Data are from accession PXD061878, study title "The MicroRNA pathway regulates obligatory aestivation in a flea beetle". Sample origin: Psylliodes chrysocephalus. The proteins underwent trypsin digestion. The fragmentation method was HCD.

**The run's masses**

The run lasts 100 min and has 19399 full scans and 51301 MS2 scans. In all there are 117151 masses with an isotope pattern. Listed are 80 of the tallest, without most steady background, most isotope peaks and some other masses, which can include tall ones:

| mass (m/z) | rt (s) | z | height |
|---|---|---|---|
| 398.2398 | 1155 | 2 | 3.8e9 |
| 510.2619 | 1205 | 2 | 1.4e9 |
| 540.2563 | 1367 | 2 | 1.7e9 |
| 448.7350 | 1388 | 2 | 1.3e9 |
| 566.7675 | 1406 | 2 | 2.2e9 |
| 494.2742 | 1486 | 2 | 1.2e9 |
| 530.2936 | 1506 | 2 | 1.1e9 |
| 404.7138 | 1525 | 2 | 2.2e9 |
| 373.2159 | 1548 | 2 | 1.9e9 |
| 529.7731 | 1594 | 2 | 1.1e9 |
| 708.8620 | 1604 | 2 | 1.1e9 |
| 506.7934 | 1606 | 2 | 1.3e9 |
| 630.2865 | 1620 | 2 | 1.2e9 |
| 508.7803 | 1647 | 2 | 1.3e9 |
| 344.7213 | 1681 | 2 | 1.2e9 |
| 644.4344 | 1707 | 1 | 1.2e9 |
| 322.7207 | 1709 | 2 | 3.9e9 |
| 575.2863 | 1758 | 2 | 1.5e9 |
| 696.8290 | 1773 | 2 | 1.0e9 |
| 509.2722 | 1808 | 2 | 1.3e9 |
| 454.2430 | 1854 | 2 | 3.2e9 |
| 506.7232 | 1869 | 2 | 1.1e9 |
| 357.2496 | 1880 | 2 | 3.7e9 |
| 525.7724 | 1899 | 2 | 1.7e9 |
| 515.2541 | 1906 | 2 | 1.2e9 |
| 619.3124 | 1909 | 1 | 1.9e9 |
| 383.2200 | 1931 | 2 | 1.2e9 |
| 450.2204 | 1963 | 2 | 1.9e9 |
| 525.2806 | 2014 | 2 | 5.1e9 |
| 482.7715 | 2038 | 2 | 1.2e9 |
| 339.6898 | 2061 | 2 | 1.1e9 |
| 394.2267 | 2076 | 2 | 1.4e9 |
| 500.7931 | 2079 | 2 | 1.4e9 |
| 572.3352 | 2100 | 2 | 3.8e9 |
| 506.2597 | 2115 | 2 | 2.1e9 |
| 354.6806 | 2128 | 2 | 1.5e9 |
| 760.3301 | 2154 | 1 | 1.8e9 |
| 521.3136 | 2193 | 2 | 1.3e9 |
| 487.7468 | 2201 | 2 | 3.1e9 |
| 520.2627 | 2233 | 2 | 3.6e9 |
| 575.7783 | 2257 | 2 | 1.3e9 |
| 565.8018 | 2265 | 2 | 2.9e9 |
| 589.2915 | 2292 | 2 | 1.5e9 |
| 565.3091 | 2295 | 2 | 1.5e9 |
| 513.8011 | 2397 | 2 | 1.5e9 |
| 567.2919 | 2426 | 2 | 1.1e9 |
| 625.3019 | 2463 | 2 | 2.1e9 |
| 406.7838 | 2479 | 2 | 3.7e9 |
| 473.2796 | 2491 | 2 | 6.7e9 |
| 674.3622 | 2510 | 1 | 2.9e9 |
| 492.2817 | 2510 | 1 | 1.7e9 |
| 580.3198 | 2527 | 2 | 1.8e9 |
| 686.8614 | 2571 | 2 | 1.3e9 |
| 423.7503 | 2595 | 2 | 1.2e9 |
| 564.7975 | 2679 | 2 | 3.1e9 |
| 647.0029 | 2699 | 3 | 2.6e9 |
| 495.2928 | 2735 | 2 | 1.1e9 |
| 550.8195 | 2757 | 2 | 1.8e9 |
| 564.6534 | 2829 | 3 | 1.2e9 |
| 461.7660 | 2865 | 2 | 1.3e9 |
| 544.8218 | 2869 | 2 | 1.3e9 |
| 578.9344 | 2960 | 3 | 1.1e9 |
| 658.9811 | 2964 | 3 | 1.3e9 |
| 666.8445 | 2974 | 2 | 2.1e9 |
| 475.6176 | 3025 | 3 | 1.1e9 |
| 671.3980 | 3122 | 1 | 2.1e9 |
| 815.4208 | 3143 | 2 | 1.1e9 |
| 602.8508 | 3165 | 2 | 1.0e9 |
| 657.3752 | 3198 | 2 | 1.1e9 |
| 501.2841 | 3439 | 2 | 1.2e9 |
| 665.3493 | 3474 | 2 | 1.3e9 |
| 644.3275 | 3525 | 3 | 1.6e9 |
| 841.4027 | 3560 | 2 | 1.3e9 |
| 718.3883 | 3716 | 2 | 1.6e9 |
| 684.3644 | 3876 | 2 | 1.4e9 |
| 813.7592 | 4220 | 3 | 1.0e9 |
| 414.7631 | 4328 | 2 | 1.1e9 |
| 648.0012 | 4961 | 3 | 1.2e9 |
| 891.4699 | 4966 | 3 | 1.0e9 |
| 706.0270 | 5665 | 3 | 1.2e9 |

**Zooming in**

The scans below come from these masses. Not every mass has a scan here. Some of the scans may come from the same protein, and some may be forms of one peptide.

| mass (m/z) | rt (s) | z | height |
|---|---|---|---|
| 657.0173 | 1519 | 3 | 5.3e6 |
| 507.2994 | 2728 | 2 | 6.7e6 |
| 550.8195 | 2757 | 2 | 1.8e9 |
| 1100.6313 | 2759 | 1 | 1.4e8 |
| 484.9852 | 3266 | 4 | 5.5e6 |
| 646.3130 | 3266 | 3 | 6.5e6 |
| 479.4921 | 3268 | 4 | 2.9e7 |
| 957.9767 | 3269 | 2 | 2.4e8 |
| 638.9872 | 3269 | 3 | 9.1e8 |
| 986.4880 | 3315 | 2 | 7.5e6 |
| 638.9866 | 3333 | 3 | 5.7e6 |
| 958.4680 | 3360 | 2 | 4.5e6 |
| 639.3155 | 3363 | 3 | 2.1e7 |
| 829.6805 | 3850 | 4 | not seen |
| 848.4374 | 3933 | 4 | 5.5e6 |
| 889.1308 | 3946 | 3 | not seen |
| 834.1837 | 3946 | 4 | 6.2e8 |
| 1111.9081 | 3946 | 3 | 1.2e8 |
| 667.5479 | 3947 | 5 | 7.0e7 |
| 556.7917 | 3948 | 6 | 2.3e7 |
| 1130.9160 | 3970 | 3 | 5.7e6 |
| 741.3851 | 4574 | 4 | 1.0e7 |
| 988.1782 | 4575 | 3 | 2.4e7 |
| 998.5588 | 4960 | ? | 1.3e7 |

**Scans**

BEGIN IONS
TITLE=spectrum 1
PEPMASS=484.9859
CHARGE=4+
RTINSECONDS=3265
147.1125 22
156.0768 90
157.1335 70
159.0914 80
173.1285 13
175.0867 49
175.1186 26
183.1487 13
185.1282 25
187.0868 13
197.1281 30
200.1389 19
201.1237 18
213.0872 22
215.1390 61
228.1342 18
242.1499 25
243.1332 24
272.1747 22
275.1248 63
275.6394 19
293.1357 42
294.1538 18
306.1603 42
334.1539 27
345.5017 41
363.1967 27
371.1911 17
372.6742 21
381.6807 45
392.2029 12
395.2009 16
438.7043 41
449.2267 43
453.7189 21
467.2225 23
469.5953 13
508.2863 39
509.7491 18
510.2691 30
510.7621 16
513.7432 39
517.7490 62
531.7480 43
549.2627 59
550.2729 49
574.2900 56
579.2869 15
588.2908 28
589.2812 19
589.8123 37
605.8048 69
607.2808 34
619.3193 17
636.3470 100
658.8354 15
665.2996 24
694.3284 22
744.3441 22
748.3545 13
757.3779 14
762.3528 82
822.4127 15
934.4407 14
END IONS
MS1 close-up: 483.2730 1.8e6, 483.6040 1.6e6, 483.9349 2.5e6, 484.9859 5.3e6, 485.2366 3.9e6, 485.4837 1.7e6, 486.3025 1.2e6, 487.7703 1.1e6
Peak identities: {"y1 +H": 156.0768, "y2 +H": 293.1357, "y3 +V": 392.2029, "y4 +G": 449.2267, "y5 +T": 550.2729, "y5(2+)": 275.6394, "y6 +D": 665.2996, "y7 +P": 762.3528, "y7(2+)": 381.6807, "b3 +GAL": 242.1499, "b9": 748.3545, "y2-H2O": 275.1248, "y7-H2O": 744.3441, "y7-H2O(2+)": 372.6742, "internal LGG": 228.1342, "internal GVH": 294.1538, "internal TGVH": 395.2009, "internal PDTGVH": 607.2808, "immonium W": 159.0914}
Leading candidate: GALEGALGGQWIPDTGVHH + a sodium ion in place of a proton (+21.982 Da) (site open) [0.90]
Protein: Uncharacterized protein (PSYICH_LOCUS2887, A0A9P0G8D1)

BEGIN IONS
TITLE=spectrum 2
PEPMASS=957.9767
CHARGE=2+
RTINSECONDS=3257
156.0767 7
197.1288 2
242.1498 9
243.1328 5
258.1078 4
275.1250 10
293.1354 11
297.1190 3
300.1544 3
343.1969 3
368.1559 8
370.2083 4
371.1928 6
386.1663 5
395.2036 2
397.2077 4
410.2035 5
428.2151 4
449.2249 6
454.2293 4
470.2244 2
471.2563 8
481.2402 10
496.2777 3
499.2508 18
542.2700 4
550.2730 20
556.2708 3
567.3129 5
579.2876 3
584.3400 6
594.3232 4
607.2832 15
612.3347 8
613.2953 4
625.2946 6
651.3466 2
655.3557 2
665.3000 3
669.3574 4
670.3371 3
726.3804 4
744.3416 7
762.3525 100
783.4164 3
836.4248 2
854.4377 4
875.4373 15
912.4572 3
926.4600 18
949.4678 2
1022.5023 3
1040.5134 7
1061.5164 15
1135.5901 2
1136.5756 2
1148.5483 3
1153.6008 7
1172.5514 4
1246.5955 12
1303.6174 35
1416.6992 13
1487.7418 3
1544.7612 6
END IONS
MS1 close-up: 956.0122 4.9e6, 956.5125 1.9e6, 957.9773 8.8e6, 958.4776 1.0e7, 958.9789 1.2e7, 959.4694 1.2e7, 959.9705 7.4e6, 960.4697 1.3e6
Compared with scan 1, the neutral mass is about 21.98 Da lighter. Shared peaks include scan 1's b3, y1, y2, y4, y5, y6 and y7. Shifted by that mass: that scan's b9 to 726.3804.
Peak identities: {"y1 +H": 156.0767, "y2 +H": 293.1354, "y4 +GV": 449.2249, "y5 +T": 550.2730, "y6 +D": 665.3000, "y7 +P": 762.3525, "y8 +I": 875.4373, "y9 +W": 1061.5164, "y11 +GQ": 1246.5955, "y12 +G": 1303.6174, "y13 +L": 1416.6992, "y14 +A": 1487.7418, "y15 +G": 1544.7612, "b3 +GAL": 242.1498, "b4 +E": 371.1928, "b5 +G": 428.2151, "b6 +A": 499.2508, "b7 +L": 612.3347, "b8 +G": 669.3574, "b9 +G": 726.3804, "b10 +Q": 854.4377, "b11 +W": 1040.5134, "b12 +I": 1153.6008, "y2-H2O": 275.1250, "y7-H2O": 744.3416, "y10-NH3": 1172.5514, "b5-H2O": 410.2035, "b6-H2O": 481.2402, "b7-H2O": 594.3232, "b8-H2O": 651.3466, "b10-H2O": 836.4248, "b11-H2O": 1022.5023, "b12-H2O": 1135.5901, "b12-NH3": 1136.5756, "a4": 343.1969, "a6": 471.2563, "a7": 584.3400, "precursor-NH3(2+)": 949.4678, "internal LE": 243.1328, "internal EGA": 258.1078, "internal LEG": 300.1544, "internal TGVH": 395.2036, "internal PDTGV": 470.2244, "internal PDTGVH": 607.2832}
Leading candidate: GALEGALGGQWIPDTGVHH [0.99]
Protein: Uncharacterized protein (PSYICH_LOCUS2887, A0A9P0G8D1)

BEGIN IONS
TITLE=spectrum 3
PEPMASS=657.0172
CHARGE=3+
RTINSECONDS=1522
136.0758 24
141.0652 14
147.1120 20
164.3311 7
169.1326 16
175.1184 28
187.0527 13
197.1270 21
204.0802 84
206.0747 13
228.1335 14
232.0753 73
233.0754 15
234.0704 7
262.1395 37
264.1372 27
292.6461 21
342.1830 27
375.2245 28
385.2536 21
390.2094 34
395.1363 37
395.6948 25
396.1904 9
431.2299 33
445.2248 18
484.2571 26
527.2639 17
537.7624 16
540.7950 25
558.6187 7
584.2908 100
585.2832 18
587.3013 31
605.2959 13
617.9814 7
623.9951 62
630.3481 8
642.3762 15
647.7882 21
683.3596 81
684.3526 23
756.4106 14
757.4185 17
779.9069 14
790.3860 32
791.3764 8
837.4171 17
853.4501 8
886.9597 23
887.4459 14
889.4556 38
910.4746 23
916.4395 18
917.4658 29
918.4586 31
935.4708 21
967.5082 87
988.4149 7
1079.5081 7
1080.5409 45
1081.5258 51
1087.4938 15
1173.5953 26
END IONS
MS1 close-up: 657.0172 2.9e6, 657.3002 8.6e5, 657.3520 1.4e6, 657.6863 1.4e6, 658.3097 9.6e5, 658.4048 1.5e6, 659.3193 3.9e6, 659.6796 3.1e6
Peak identities: {"y1 +R": 175.1184, "y4 +GSA": 390.2094, "y5 +H": 527.2639, "y5(2+)": 264.1372, "y6 +G": 584.2908, "y6(2+)": 292.6461, "y7 +V": 683.3596, "y7(2+)": 342.1830, "y9 +GI": 853.4501, "y10 +G": 910.4746, "y11 +G": 967.5082, "y11(2+)": 484.2571, "y12(2+) +I": 540.7950, "y18(2+)": 779.9069, "y19(2+) +D": 837.4171, "y19(3+)": 558.6187, "y20(2+) +V": 886.9597, "y21(2+) +P": 935.4708, "y21(3+)": 623.9951, "b2 +VP": 197.1270, "b6": 605.2959, "b9 +GAG": 790.3860, "b9(2+)": 395.6948, "b10 +V": 889.4556, "b10(2+)": 445.2248, "b14": 1173.5953, "b14(2+)": 587.3013, "a2": 169.1326, "internal AGV": 228.1335}
Leading candidate: VPVDGHGAGVIGGGIVGHGSAR [0.99]
Protein: Uncharacterized protein (PSYICH_LOCUS2887, A0A9P0G8D1)

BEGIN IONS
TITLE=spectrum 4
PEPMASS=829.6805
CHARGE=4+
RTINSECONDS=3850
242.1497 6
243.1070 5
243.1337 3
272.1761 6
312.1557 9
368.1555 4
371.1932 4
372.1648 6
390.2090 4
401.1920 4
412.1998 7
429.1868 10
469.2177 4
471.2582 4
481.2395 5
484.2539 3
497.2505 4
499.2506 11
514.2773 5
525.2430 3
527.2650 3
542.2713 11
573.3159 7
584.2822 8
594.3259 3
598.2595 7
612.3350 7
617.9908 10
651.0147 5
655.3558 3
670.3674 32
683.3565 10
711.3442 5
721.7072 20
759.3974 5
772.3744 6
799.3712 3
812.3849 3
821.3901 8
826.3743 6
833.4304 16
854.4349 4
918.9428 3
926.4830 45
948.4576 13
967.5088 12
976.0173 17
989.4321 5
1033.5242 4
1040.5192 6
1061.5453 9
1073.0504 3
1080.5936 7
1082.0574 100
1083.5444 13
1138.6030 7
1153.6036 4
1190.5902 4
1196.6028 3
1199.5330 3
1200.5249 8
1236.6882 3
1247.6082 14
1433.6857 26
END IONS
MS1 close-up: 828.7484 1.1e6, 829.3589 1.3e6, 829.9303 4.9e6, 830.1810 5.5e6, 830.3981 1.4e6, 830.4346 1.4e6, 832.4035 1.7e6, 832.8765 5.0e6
Peak identities: {"y4": 390.2090, "y5 +H": 527.2650, "y6 +G": 584.2822, "y7 +V": 683.3565, "y11": 967.5088, "y11(2+)": 484.2539, "y12 +I": 1080.5936, "y14 +GV": 1236.6882, "y21(2+)": 926.4830, "y21(3+)": 617.9908, "y22(2+) +V": 976.0173, "y22(3+)": 651.0147, "y23(2+) +D": 1033.5242, "y24(2+) +P": 1082.0574, "y24(3+)": 721.7072, "y25(2+) +I": 1138.6030, "y25(3+)": 759.3974, "b3 +GAL": 242.1497, "b4 +E": 371.1932, "b6 +GA": 499.2506, "b7 +L": 612.3350, "b10 +GGQ": 854.4349, "b11 +W": 1040.5192, "b12 +I": 1153.6036, "y24-H2O(2+)": 1073.0504, "b6-H2O": 481.2395, "b7-H2O": 594.3259, "a6": 471.2582, "internal GGQ": 243.1070, "internal LE": 243.1337, "internal PDV": 312.1557, "internal GQW": 372.1648, "internal GGQW": 429.1868}
Leading candidate: GALEGALGGQWIPDVPVD[Dehydrated]GHGAGVIGGGIVGHGSAR [0.35]
Protein: Uncharacterized protein (PSYICH_LOCUS2887, A0A9P0G8D1), if the peptide is right

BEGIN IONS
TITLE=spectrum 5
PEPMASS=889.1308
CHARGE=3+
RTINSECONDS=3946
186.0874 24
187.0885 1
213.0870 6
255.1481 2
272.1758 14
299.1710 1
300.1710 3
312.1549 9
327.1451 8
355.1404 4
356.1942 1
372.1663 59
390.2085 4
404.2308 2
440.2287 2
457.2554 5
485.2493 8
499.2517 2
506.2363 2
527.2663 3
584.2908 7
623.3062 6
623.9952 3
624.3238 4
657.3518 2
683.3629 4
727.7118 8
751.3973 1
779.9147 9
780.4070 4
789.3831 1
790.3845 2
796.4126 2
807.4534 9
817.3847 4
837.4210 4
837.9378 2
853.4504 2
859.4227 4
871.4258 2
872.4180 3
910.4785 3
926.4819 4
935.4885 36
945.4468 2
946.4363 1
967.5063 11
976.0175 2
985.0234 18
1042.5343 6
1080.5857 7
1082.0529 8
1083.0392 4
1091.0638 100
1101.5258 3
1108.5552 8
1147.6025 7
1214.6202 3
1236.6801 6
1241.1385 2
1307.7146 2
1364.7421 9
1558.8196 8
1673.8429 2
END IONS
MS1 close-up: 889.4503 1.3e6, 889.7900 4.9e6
Compared with scan 3, the neutral mass is about 696.34 Da heavier. The peaks in common include that scan's y6, y7, y9, y10, y11, y18(2+), y19(2+) and y21(2+).
Peak identities: {"y4": 390.2085, "y5 +H": 527.2663, "y6 +G": 584.2908, "y7 +V": 683.3629, "y9 +GI": 853.4504, "y10 +G": 910.4785, "y11 +G": 967.5063, "y12 +I": 1080.5857, "y14 +GV": 1236.6801, "y15 +A": 1307.7146, "y16 +G": 1364.7421, "y17(2+) +H": 751.3973, "y18 +G": 1558.8196, "y18(2+)": 779.9147, "y19 +D": 1673.8429, "y19(2+)": 837.4210, "y21(2+) +PV": 935.4885, "y22(2+) +V": 985.0234, "y23(2+) +D": 1042.5343, "y24(2+) +P": 1091.0638, "y25(2+) +I": 1147.6025, "b2 +GQ": 186.0874, "b3 +W": 372.1663, "b4 +I": 485.2493, "y21-H2O(2+)": 926.4819, "y22-H2O(2+)": 976.0175, "y24-H2O(2+)": 1082.0529, "b3-NH3": 355.1404, "a4": 457.2554, "internal PD": 213.0870, "internal WI-CO": 272.1758, "internal WI": 300.1710, "internal PDV": 312.1549, "internal PVDGH": 506.2363, "internal PDVPVD": 623.3062, "b2 M+1": 187.0885}
Leading candidate: GQWIPDVPVDGHGAGVIGGGIVGHGSAR [0.90]
Protein: Uncharacterized protein (PSYICH_LOCUS2887, A0A9P0G8D1)

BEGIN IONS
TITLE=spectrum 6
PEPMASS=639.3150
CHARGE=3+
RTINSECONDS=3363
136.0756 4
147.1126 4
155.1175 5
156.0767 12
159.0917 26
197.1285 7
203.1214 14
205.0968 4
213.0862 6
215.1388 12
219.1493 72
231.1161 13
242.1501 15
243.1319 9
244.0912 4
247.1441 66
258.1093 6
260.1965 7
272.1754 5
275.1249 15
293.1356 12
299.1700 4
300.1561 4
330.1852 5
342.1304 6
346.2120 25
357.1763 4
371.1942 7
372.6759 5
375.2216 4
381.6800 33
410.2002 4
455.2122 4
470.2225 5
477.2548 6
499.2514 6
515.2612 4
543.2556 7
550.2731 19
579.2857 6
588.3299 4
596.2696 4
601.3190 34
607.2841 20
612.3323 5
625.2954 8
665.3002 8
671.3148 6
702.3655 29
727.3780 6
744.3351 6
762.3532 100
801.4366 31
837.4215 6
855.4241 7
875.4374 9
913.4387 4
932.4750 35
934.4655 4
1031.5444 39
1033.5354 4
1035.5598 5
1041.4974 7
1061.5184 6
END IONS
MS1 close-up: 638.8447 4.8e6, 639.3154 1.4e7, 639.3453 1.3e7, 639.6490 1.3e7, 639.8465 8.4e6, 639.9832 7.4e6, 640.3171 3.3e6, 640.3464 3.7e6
Relative to scan 2, the neutral mass is about 0.98 Da heavier. Recurring here: scan 2's b7, y1, y2, y5, y6, y7, y8 and y9. Moved by the same mass: scan 2's b10 to 855.4241, b11 to 1041.4974.
Peak identities: {"y1 +H": 156.0767, "y2 +H": 293.1356, "y5 +TGV": 550.2731, "y6 +D": 665.3002, "y7 +P": 762.3532, "y7(2+)": 381.6800, "y8 +I": 875.4374, "y9 +W": 1061.5184, "b3 +GAL": 242.1501, "b4 +E": 371.1942, "b6 +GA": 499.2514, "b7 +L": 612.3323, "b10 +GGQ[Deamidated]": 855.4241, "b11 +W": 1041.4974, "y2-H2O": 275.1249, "y7-H2O": 744.3351, "y7-H2O(2+)": 372.6759, "b5-H2O": 410.2002, "internal GGQ[Deamidated]": 244.0912, "internal EGA": 258.1093, "internal GALG": 299.1700, "internal LEG": 300.1561, "internal LGGQ[Deamidated]": 357.1763, "internal PDTGV": 470.2225, "internal PDTGVH": 607.2841, "immonium W": 159.0917}
Leading candidate: GALEGALGGQ[Deamidated]WIPDTGVHH [0.95]
Protein: Uncharacterized protein (PSYICH_LOCUS2887, A0A9P0G8D1)

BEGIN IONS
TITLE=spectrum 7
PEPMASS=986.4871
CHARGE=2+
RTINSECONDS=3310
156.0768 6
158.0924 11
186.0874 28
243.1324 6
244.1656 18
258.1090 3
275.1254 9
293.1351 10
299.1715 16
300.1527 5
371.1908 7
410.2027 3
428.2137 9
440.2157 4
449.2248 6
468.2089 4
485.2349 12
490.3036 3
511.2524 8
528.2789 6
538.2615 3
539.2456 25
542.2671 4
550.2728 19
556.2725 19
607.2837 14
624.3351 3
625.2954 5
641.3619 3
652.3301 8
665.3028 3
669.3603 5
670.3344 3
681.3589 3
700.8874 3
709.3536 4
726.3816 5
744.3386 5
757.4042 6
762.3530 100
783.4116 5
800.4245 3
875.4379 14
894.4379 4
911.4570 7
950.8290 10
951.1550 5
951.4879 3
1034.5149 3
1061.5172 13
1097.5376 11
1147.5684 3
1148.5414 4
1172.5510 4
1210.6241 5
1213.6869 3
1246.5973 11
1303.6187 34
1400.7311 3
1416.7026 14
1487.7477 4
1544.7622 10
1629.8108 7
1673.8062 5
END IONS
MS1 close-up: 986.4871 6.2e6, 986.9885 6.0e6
Against scan 2, the neutral mass is about 57.02 Da heavier. The peaks in common include scan 2's y7, y8, y9, y11, y12, y13, y14 and y15. Moved by the same mass: scan 2's b3 to 299.1715, b4 to 428.2137, b5 to 485.2349, b6 to 556.2725, b7 to 669.3603.
Peak identities: {"y1 +H": 156.0768, "y2 +H": 293.1351, "y4 +GV": 449.2248, "y5 +T": 550.2728, "y6 +D": 665.3028, "y7 +P": 762.3530, "y8 +I": 875.4379, "y9 +W": 1061.5172, "y11 +GQ": 1246.5973, "y12 +G": 1303.6187, "y13 +L": 1416.7026, "y14 +A": 1487.7477, "y15 +G": 1544.7622, "y16 +E": 1673.8062, "b2 +[Carbamidomethyl]-GA": 186.0874, "b3 +L": 299.1715, "b4 +E": 428.2137, "b5 +G": 485.2349, "b6 +A": 556.2725, "b7 +L": 669.3603, "b8 +G": 726.3816, "b10 +GQ": 911.4570, "b11 +W": 1097.5376, "b12 +I": 1210.6241, "y2-H2O": 275.1254, "y7-H2O": 744.3386, "y10-NH3": 1172.5510, "b4-H2O": 410.2027, "b6-H2O": 538.2615, "b10-NH3": 894.4379, "a2": 158.0924, "a6": 528.2789, "a7": 641.3619, "internal LE": 243.1324, "internal EGA": 258.1090, "internal ALEG": 371.1908, "internal PDTGVH": 607.2837}
Leading candidate: [Carbamidomethyl]-GALEGALGGQWIPDTGVHH [0.55]
Protein: Uncharacterized protein (PSYICH_LOCUS2887, A0A9P0G8D1), if the peptide is right

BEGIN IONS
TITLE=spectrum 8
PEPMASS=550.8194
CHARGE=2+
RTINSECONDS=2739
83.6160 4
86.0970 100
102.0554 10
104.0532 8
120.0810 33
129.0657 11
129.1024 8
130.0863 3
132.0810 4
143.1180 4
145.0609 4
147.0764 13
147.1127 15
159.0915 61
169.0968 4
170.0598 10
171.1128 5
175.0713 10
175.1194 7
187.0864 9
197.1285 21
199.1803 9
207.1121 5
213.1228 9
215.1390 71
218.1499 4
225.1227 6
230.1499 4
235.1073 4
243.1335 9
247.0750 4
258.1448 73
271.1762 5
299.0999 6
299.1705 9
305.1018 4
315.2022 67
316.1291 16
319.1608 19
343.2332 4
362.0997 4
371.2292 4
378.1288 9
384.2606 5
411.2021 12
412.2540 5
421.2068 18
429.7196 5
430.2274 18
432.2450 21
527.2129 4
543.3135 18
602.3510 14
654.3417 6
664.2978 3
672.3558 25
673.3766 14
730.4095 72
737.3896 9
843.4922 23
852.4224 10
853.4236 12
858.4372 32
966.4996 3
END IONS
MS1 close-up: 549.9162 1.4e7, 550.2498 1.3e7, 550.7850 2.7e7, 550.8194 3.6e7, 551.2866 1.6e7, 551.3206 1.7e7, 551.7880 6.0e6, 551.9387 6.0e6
Peak identities: {"y1 +K": 147.1127, "y3 +GD": 319.1608, "y4 +I": 432.2450, "y6 +GI": 602.3510, "y8 +GA": 730.4095, "y9 +L": 843.4922, "b2 +SG": 145.0609, "b3 +L": 258.1448, "b4 +L": 371.2292, "y1-H2O": 129.1024, "y1-NH3": 130.0863, "a3": 230.1499, "a4": 343.2332, "internal LGAG": 299.1705, "immonium L/I": 86.0970}
Leading candidate: SGLLGAGIIGDK [0.99]
Protein: Uncharacterized protein (PSYICH_LOCUS2887, A0A9P0G8D1)

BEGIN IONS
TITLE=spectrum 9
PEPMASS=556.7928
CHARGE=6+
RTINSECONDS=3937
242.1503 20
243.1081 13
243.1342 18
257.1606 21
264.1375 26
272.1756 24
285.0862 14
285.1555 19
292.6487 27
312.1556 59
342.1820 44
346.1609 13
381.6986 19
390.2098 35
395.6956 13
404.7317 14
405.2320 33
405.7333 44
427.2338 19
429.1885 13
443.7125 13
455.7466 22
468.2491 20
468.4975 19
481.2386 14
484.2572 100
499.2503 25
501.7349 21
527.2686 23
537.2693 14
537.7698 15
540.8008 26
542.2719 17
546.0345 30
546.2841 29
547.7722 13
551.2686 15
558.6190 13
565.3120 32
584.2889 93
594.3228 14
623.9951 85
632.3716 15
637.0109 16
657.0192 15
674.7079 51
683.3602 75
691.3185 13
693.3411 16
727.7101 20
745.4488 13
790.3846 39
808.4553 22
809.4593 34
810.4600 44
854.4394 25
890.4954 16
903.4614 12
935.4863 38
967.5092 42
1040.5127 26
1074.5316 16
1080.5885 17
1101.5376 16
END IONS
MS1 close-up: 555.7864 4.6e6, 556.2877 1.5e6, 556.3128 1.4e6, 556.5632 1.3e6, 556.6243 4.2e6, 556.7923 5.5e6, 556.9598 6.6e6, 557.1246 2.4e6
Peak identities: {"y4": 390.2098, "y5 +H": 527.2686, "y5(2+)": 264.1375, "y6 +G": 584.2889, "y6(2+)": 292.6487, "y7 +V": 683.3602, "y7(2+)": 342.1820, "y9(2+) +GI": 427.2338, "y9(3+)": 285.1555, "y10(2+) +G": 455.7466, "y11 +G": 967.5092, "y11(2+)": 484.2572, "y12 +I": 1080.5885, "y12(2+)": 540.8008, "y19(3+)": 558.6190, "y21(2+) +PV": 935.4863, "y21(3+)": 623.9951, "y22(3+) +V": 657.0192, "y24(3+) +PD": 727.7101, "b3 +GAL": 242.1503, "b6 +EGA": 499.2503, "b10": 854.4394, "b11 +W": 1040.5127, "b6-H2O": 481.2386, "b7-H2O": 594.3228, "internal GGQ": 243.1081, "internal LE": 243.1342, "internal PDV": 312.1556, "internal GGQW": 429.1885}
Leading candidate: GALEGALGGQWIPDVPVDGHGAGVIGGGIVGHGSAR with an M+2 precursor [0.90]
Protein: Uncharacterized protein (PSYICH_LOCUS2887, A0A9P0G8D1)

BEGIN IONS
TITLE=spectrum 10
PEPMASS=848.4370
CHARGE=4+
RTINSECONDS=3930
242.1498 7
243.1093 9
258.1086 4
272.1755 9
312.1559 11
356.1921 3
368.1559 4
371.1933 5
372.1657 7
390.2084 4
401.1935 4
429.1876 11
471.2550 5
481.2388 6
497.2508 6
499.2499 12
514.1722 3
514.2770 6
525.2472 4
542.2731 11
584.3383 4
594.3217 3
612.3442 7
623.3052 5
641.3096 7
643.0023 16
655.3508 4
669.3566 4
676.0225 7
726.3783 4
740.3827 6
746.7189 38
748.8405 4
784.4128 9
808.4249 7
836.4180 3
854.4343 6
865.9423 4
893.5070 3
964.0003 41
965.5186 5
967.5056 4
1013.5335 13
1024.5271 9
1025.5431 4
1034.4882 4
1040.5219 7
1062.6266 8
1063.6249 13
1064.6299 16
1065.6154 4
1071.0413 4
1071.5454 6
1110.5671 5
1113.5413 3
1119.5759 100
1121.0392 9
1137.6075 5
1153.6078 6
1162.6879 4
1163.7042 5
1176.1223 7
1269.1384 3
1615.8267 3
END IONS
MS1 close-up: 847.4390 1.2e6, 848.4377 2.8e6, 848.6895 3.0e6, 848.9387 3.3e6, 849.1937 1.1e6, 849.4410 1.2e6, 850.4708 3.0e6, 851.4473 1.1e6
Peak identities: {"y4": 390.2084, "y6 +GH[Carbamidomethyl]": 641.3096, "y7 +V": 740.3827, "y10 +GGI": 967.5056, "y11 +G": 1024.5271, "y12 +I": 1137.6075, "y18": 1615.8267, "y18(2+)": 808.4249, "y19(2+) +D": 865.9423, "y21(2+) +PV": 964.0003, "y21(3+)": 643.0023, "y22(2+) +V": 1013.5335, "y22(3+)": 676.0225, "y23(2+) +D": 1071.0413, "y24(2+) +P": 1119.5759, "y24(3+)": 746.7189, "y25(2+) +I": 1176.1223, "y25(3+)": 784.4128, "y26(2+) +W": 1269.1384, "b3 +GAL": 242.1498, "b4 +E": 371.1933, "b6 +GA": 499.2499, "b7 +L": 612.3442, "b8 +G": 669.3566, "b9 +G": 726.3783, "b10 +Q": 854.4343, "b11 +W": 1040.5219, "b12 +I": 1153.6078, "y6-H2O": 623.3052, "y6-H2O(2+)": 312.1559, "y24-H2O(2+)": 1110.5671, "b6-H2O": 481.2388, "b7-H2O": 594.3217, "b10-H2O": 836.4180, "a6": 471.2550, "a7": 584.3383, "internal GGQ": 243.1093, "internal EGA": 258.1086, "internal LGGQ": 356.1921, "internal GQW": 372.1657, "internal GGQW": 429.1876, "y23(2+) M+1": 1071.5454}
Leading candidate: GALEGALGGQWIPDVPVDGHGAGVIGGGIVGH[Carbamidomethyl]GSAR [0.70]
Protein: Uncharacterized protein (PSYICH_LOCUS2887, A0A9P0G8D1), if the peptide is right

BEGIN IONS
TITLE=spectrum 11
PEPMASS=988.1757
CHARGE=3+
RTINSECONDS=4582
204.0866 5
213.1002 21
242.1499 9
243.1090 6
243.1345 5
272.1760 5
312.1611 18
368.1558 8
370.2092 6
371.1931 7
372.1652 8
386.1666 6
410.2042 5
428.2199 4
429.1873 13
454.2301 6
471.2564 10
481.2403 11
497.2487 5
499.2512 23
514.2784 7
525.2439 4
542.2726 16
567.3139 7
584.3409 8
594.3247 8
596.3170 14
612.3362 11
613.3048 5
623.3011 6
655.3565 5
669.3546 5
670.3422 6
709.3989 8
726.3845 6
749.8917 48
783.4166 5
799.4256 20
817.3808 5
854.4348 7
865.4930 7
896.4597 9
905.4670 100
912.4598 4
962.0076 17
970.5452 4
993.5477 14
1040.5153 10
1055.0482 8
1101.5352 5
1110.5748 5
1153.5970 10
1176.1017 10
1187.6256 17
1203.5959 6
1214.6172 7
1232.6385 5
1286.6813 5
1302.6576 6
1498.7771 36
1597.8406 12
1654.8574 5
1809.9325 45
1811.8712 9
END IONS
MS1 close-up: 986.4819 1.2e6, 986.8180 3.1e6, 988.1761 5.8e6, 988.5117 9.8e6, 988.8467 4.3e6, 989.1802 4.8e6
Peak identities: {"y2 +GH": 213.1002, "y7": 596.3170, "y8 +I": 709.3989, "y10 +GV": 865.4930, "y12 +GA": 993.5477, "y14 +GH": 1187.6256, "y14(2+)": 594.3247, "y15 +D": 1302.6576, "y17 +PV": 1498.7771, "y17(2+)": 749.8917, "y18 +V": 1597.8406, "y18(2+)": 799.4256, "y20 +PD": 1809.9325, "y20(2+)": 905.4670, "y21(2+) +I": 962.0076, "y22(2+) +W": 1055.0482, "y25(2+) +GGQ": 1176.1017, "y26(2+) +L": 1232.6385, "b3 +GAL": 242.1499, "b4 +E": 371.1931, "b5 +G": 428.2199, "b6 +A": 499.2512, "b7 +L": 612.3362, "b8 +G": 669.3546, "b9 +G": 726.3845, "b10 +Q": 854.4348, "b11 +W": 1040.5153, "b12 +I": 1153.5970, "y20-H2O(2+)": 896.4597, "y23-NH3(2+)": 1110.5748, "b5-H2O": 410.2042, "b6-H2O": 481.2403, "a6": 471.2564, "a7": 584.3409, "internal GGQ": 243.1090, "internal LE": 243.1345, "internal GQW": 372.1652, "internal GGQW": 429.1873, "internal PDVPVD": 623.3011}
Leading candidate: GALEGALGGQWIPDVPVDGHGAGVIGGGIVGH [0.99]
Protein: Uncharacterized protein (PSYICH_LOCUS2887, A0A9P0G8D1)

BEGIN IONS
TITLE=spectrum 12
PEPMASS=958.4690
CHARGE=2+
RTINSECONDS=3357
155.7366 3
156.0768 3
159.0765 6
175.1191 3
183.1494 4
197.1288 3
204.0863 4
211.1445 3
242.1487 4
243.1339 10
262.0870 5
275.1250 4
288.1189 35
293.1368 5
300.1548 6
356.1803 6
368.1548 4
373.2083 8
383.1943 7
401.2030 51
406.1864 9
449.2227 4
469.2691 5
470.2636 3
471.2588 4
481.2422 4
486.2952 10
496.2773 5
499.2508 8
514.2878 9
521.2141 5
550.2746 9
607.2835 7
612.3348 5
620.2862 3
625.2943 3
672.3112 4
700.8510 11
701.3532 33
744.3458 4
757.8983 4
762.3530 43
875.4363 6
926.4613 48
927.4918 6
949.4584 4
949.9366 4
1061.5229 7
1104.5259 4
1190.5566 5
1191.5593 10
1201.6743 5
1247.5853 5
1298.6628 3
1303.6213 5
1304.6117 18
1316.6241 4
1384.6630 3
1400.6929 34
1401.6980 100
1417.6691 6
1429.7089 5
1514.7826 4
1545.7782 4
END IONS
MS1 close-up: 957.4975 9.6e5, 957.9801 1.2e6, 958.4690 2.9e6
The same neutral mass as scan 6, at another charge and at about the same time. The peaks in common include scan 6's b6, b7, y1, y2, y5, y7, y8 and y9.
Peak identities: {"y1 +H": 156.0768, "y2 +H": 293.1368, "y4 +GV": 449.2227, "y5 +T": 550.2746, "y7 +PD": 762.3530, "y8 +I": 875.4363, "y9 +W": 1061.5229, "y10 +Q[Deamidated]": 1190.5566, "y11 +G": 1247.5853, "y12 +G": 1304.6117, "y13 +L": 1417.6691, "b3 +GAL": 242.1487, "b6 +EGA": 499.2508, "b7 +L": 612.3348, "y2-H2O": 275.1250, "y7-H2O": 744.3458, "b6-H2O": 481.2422, "a6": 471.2588, "precursor-H2O(2+)": 949.4584, "precursor-NH3(2+)": 949.9366, "internal LEG": 300.1548, "internal PDTGVH": 607.2835}
Leading candidate: GALEGALGGQ[Deamidated]WIPDTGVHH [0.99]
Protein: Uncharacterized protein (PSYICH_LOCUS2887, A0A9P0G8D1)

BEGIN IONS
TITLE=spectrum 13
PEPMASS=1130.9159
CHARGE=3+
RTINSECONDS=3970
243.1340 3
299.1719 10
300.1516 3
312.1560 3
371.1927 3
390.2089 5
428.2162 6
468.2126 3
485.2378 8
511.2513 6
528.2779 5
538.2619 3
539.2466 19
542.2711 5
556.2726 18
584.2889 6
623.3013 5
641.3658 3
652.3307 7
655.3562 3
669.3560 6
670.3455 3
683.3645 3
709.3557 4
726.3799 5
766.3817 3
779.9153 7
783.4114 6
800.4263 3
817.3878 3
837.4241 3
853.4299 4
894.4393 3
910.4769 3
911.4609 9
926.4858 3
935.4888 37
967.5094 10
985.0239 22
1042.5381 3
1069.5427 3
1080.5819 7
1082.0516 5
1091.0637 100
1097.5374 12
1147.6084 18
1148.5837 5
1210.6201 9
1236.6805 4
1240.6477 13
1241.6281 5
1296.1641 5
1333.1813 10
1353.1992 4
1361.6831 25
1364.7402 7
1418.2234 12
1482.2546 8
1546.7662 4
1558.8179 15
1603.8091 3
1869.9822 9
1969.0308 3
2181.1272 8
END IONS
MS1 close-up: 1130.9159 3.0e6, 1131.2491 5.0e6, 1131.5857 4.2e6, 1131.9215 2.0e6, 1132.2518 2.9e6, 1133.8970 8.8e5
Peak identities: {"y4": 390.2089, "y6 +GH": 584.2889, "y7 +V": 683.3645, "y10 +GGI": 910.4769, "y11 +G": 967.5094, "y12 +I": 1080.5819, "y14 +GV": 1236.6805, "y16 +GA": 1364.7402, "y18 +GH": 1558.8179, "y18(2+)": 779.9153, "y19(2+) +D": 837.4241, "y21 +PV": 1869.9822, "y21(2+)": 935.4888, "y22 +V": 1969.0308, "y22(2+)": 985.0239, "y23(2+) +D": 1042.5381, "y24 +P": 2181.1272, "y24(2+)": 1091.0637, "y25(2+) +I": 1147.6084, "y26(2+) +W": 1240.6477, "y28(2+) +GQ": 1333.1813, "y29(2+) +G": 1361.6831, "y30(2+) +L": 1418.2234, "y32(2+) +GA": 1482.2546, "y33(2+) +E": 1546.7662, "b3 +[Carbamidomethyl]-GAL": 299.1719, "b4 +E": 428.2162, "b5 +G": 485.2378, "b6 +A": 556.2726, "b7 +L": 669.3560, "b8 +G": 726.3799, "b9 +G": 783.4114, "b10 +Q": 911.4609, "b11 +W": 1097.5374, "b12 +I": 1210.6201, "y21-H2O(2+)": 926.4858, "y24-H2O(2+)": 1082.0516, "y27-NH3(2+)": 1296.1641, "y29-NH3(2+)": 1353.1992, "b6-H2O": 538.2619, "b10-NH3": 894.4393, "a6": 528.2779, "a7": 641.3658, "a11": 1069.5427, "internal LE": 243.1340, "internal PDV": 312.1560, "internal ALEG": 371.1927, "internal PDVPVD": 623.3013}
Leading candidate: [Carbamidomethyl]-GALEGALGGQWIPDVPVDGHGAGVIGGGIVGHGSAR [0.45]
Protein: Uncharacterized protein (PSYICH_LOCUS2887, A0A9P0G8D1), if the peptide is right

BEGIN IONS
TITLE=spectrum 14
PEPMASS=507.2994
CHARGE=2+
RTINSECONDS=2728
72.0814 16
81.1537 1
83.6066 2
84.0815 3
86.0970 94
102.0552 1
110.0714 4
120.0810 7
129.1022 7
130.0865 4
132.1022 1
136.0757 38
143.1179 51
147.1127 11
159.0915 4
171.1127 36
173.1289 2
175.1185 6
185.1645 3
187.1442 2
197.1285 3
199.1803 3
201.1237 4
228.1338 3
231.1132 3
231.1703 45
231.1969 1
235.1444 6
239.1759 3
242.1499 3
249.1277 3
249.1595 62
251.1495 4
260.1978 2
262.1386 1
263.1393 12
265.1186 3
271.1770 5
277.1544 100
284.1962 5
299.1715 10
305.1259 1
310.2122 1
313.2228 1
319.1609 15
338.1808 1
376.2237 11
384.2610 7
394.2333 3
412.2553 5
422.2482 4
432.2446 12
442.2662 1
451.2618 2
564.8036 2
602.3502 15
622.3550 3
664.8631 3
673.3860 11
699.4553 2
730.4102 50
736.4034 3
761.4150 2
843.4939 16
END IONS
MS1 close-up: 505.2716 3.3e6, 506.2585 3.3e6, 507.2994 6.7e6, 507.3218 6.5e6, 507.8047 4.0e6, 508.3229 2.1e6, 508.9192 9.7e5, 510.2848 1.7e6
Compared with scan 8, the neutral mass is about 87.04 Da lighter. Recurring here: scan 8's y1, y3, y4, y6, y8 and y9. Shifted by that mass: scan 8's b4 to 284.1962 (b3 here).
Peak identities: {"y1 +K": 147.1127, "y2 +D": 262.1386, "y3 +G": 319.1609, "y4 +I": 432.2446, "y6 +GI": 602.3502, "y7 +A": 673.3860, "y8 +G": 730.4102, "y9 +L": 843.4939, "y9(2+)": 422.2482, "b2 +GL": 171.1127, "b3 +L": 284.1962, "b5 +GA": 412.2553, "y1-H2O": 129.1022, "y1-NH3": 130.0865, "b6-H2O": 451.2618, "a2": 143.1179, "a5": 384.2610, "internal LGA": 242.1499, "internal LGAG": 299.1715, "immonium K-NH3": 84.0815, "immonium L/I": 86.0970}
Leading candidate: GLLGAGIIGDK [0.90]
Protein: Uncharacterized protein (PSYICH_LOCUS2887, A0A9P0G8D1)

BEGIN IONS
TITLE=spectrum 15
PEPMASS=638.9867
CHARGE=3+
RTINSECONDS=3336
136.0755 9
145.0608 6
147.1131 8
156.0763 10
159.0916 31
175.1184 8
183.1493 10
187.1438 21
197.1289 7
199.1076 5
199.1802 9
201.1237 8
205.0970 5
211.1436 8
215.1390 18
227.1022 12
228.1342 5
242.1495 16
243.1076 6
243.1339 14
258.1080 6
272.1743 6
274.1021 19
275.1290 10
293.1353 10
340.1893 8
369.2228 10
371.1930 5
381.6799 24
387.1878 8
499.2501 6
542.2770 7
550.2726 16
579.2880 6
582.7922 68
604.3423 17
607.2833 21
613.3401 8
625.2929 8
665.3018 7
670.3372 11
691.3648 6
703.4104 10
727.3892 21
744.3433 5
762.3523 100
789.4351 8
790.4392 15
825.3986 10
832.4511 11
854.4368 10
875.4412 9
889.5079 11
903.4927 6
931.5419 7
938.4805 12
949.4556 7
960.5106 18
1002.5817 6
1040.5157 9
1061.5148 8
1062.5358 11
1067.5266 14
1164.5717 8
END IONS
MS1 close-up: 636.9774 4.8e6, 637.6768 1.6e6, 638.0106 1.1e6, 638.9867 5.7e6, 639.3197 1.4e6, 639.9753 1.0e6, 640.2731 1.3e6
Same neutral mass as scan 2, in a different charge state. The peaks in common include scan 2's b11, y1, y2, y5, y6, y7, y8 and y9.
Peak identities: {"y1 +H": 156.0763, "y2 +H": 293.1353, "y5 +TGV": 550.2726, "y6 +D": 665.3018, "y7 +P": 762.3523, "y7(2+)": 381.6799, "y8 +I": 875.4412, "y9 +W": 1061.5148, "b3 +GAL": 242.1495, "b4 +E": 371.1930, "b6 +GA": 499.2501, "b10": 854.4368, "b11 +W": 1040.5157, "y7-H2O": 744.3433, "internal LGG": 228.1342, "internal GGQ": 243.1076, "internal EGA": 258.1080, "internal DTG": 274.1021, "internal PDTGVH": 607.2833, "immonium W": 159.0916}
Leading candidate: GALEGALGGQWIPDTGVHH [0.99]
Protein: Uncharacterized protein (PSYICH_LOCUS2887, A0A9P0G8D1)

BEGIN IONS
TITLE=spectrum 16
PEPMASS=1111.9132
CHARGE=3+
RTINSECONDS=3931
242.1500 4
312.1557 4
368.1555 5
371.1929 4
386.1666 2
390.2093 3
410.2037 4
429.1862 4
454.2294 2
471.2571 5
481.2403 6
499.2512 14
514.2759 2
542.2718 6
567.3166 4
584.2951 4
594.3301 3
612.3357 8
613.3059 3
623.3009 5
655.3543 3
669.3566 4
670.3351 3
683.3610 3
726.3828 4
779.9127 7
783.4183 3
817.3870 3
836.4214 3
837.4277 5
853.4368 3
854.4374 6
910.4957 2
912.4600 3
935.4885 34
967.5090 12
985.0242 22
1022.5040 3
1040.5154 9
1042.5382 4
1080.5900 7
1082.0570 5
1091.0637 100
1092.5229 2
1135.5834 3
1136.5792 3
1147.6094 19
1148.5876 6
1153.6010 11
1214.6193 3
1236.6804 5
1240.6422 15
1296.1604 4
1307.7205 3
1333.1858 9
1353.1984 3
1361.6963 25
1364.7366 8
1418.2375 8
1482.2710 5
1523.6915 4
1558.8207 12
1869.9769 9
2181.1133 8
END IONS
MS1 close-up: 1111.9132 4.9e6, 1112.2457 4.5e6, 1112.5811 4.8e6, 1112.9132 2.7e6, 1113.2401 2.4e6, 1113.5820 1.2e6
Compared with scan 11, the neutral mass is about 371.21 Da heavier. Shared peaks include that scan's b4, b6, b7, b8, b9, b10, b11 and b12. Moved by the same mass: that scan's y7 to 967.5090 (y11 here), y8 to 1080.5900 (y12 here), y10 to 1236.6804 (y14 here), y12 to 1364.7366 (y16 here), y14 to 1558.8207 (y18 here).
Peak identities: {"y4": 390.2093, "y6 +GH": 584.2951, "y7 +V": 683.3610, "y11": 967.5090, "y12 +I": 1080.5900, "y14 +GV": 1236.6804, "y15 +A": 1307.7205, "y16 +G": 1364.7366, "y18 +GH": 1558.8207, "y18(2+)": 779.9127, "y19(2+) +D": 837.4277, "y21 +PV": 1869.9769, "y21(2+)": 935.4885, "y22(2+) +V": 985.0242, "y23(2+) +D": 1042.5382, "y24 +P": 2181.1133, "y24(2+)": 1091.0637, "y25(2+) +I": 1147.6094, "y26(2+) +W": 1240.6422, "y28(2+) +GQ": 1333.1858, "y29(2+) +G": 1361.6963, "y30(2+) +L": 1418.2375, "y32(2+) +GA": 1482.2710, "b3 +GAL": 242.1500, "b4 +E": 371.1929, "b6 +GA": 499.2512, "b7 +L": 612.3357, "b8 +G": 669.3566, "b9 +G": 726.3828, "b10 +Q": 854.4374, "b11 +W": 1040.5154, "b12 +I": 1153.6010, "y24-H2O(2+)": 1082.0570, "y27-NH3(2+)": 1296.1604, "b5-H2O": 410.2037, "b6-H2O": 481.2403, "b7-H2O": 594.3301, "b10-H2O": 836.4214, "b11-H2O": 1022.5040, "b12-H2O": 1135.5834, "b12-NH3": 1136.5792, "a6": 471.2571, "internal PDV": 312.1557, "internal GGQW": 429.1862, "internal PDVPVD": 623.3009}
Leading candidate: GALEGALGGQWIPDVPVDGHGAGVIGGGIVGHGSAR [0.99]
Protein: Uncharacterized protein (PSYICH_LOCUS2887, A0A9P0G8D1)

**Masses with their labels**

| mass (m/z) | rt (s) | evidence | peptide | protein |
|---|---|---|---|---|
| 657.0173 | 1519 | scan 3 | VPVDGHGAGVIGGGIVGHGSAR | Uncharacterized protein (A0A9P0G8D1) |
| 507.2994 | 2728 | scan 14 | GLLGAGIIGDK | Uncharacterized protein (A0A9P0G8D1) |
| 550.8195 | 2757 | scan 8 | SGLLGAGIIGDK | Uncharacterized protein (A0A9P0G8D1) |
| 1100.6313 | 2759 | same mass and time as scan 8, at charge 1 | SGLLGAGIIGDK | Uncharacterized protein (A0A9P0G8D1) |
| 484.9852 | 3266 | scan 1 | GALEGALGGQWIPDTGVHH plus a sodium ion in place of a proton (+21.982 Da), site not determined | Uncharacterized protein (A0A9P0G8D1) |
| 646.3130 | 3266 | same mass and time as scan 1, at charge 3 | GALEGALGGQWIPDTGVHH + a sodium ion in place of a proton (+21.982 Da) (site open) | Uncharacterized protein (A0A9P0G8D1) |
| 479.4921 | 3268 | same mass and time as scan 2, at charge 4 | GALEGALGGQWIPDTGVHH | Uncharacterized protein (A0A9P0G8D1) |
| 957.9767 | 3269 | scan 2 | GALEGALGGQWIPDTGVHH | Uncharacterized protein (A0A9P0G8D1) |
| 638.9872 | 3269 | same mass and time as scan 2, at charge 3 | GALEGALGGQWIPDTGVHH | Uncharacterized protein (A0A9P0G8D1) |
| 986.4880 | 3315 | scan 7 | [Carbamidomethyl]-GALEGALGGQWIPDTGVHH (uncertain) | Uncharacterized protein (A0A9P0G8D1), if the peptide is right |
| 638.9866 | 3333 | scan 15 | GALEGALGGQWIPDTGVHH | Uncharacterized protein (A0A9P0G8D1) |
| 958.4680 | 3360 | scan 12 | GALEGALGGQ[Deamidated]WIPDTGVHH | Uncharacterized protein (A0A9P0G8D1) |
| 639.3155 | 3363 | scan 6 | GALEGALGGQ[Deamidated]WIPDTGVHH | Uncharacterized protein (A0A9P0G8D1) |
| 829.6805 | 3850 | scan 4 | GALEGALGGQWIPDVPVD[Dehydrated]GHGAGVIGGGIVGHGSAR (only a guess) | Uncharacterized protein (A0A9P0G8D1), if the peptide is right |
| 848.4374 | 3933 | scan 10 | GALEGALGGQWIPDVPVDGHGAGVIGGGIVGH[Carbamidomethyl]GSAR (uncertain) | Uncharacterized protein (A0A9P0G8D1), if the peptide is right |
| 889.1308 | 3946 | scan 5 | GQWIPDVPVDGHGAGVIGGGIVGHGSAR | Uncharacterized protein (A0A9P0G8D1) |
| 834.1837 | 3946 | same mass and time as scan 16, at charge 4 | GALEGALGGQWIPDVPVDGHGAGVIGGGIVGHGSAR | Uncharacterized protein (A0A9P0G8D1) |
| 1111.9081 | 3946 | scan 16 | GALEGALGGQWIPDVPVDGHGAGVIGGGIVGHGSAR | Uncharacterized protein (A0A9P0G8D1) |
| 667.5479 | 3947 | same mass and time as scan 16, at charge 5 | GALEGALGGQWIPDVPVDGHGAGVIGGGIVGHGSAR | Uncharacterized protein (A0A9P0G8D1) |
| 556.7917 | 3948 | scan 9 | GALEGALGGQWIPDVPVDGHGAGVIGGGIVGHGSAR with an M+2 precursor | Uncharacterized protein (A0A9P0G8D1) |
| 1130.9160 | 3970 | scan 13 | [Carbamidomethyl]-GALEGALGGQWIPDVPVDGHGAGVIGGGIVGHGSAR (only a guess) | Uncharacterized protein (A0A9P0G8D1), if the peptide is right |
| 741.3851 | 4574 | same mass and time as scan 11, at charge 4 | GALEGALGGQWIPDVPVDGHGAGVIGGGIVGH | Uncharacterized protein (A0A9P0G8D1) |
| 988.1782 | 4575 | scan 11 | GALEGALGGQWIPDVPVDGHGAGVIGGGIVGH | Uncharacterized protein (A0A9P0G8D1) |
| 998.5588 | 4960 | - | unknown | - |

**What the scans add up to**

- Scans 1, 2, 3, 5, 6, 8, 9, 11, 12, 14, 15 and 16: 7 peptides of Uncharacterized protein (PSYICH_LOCUS2887, A0A9P0G8D1). These scans cover residues 19-66 and 155-173 of its 173 residues. Scans 4, 7, 10 and 13 may belong here too.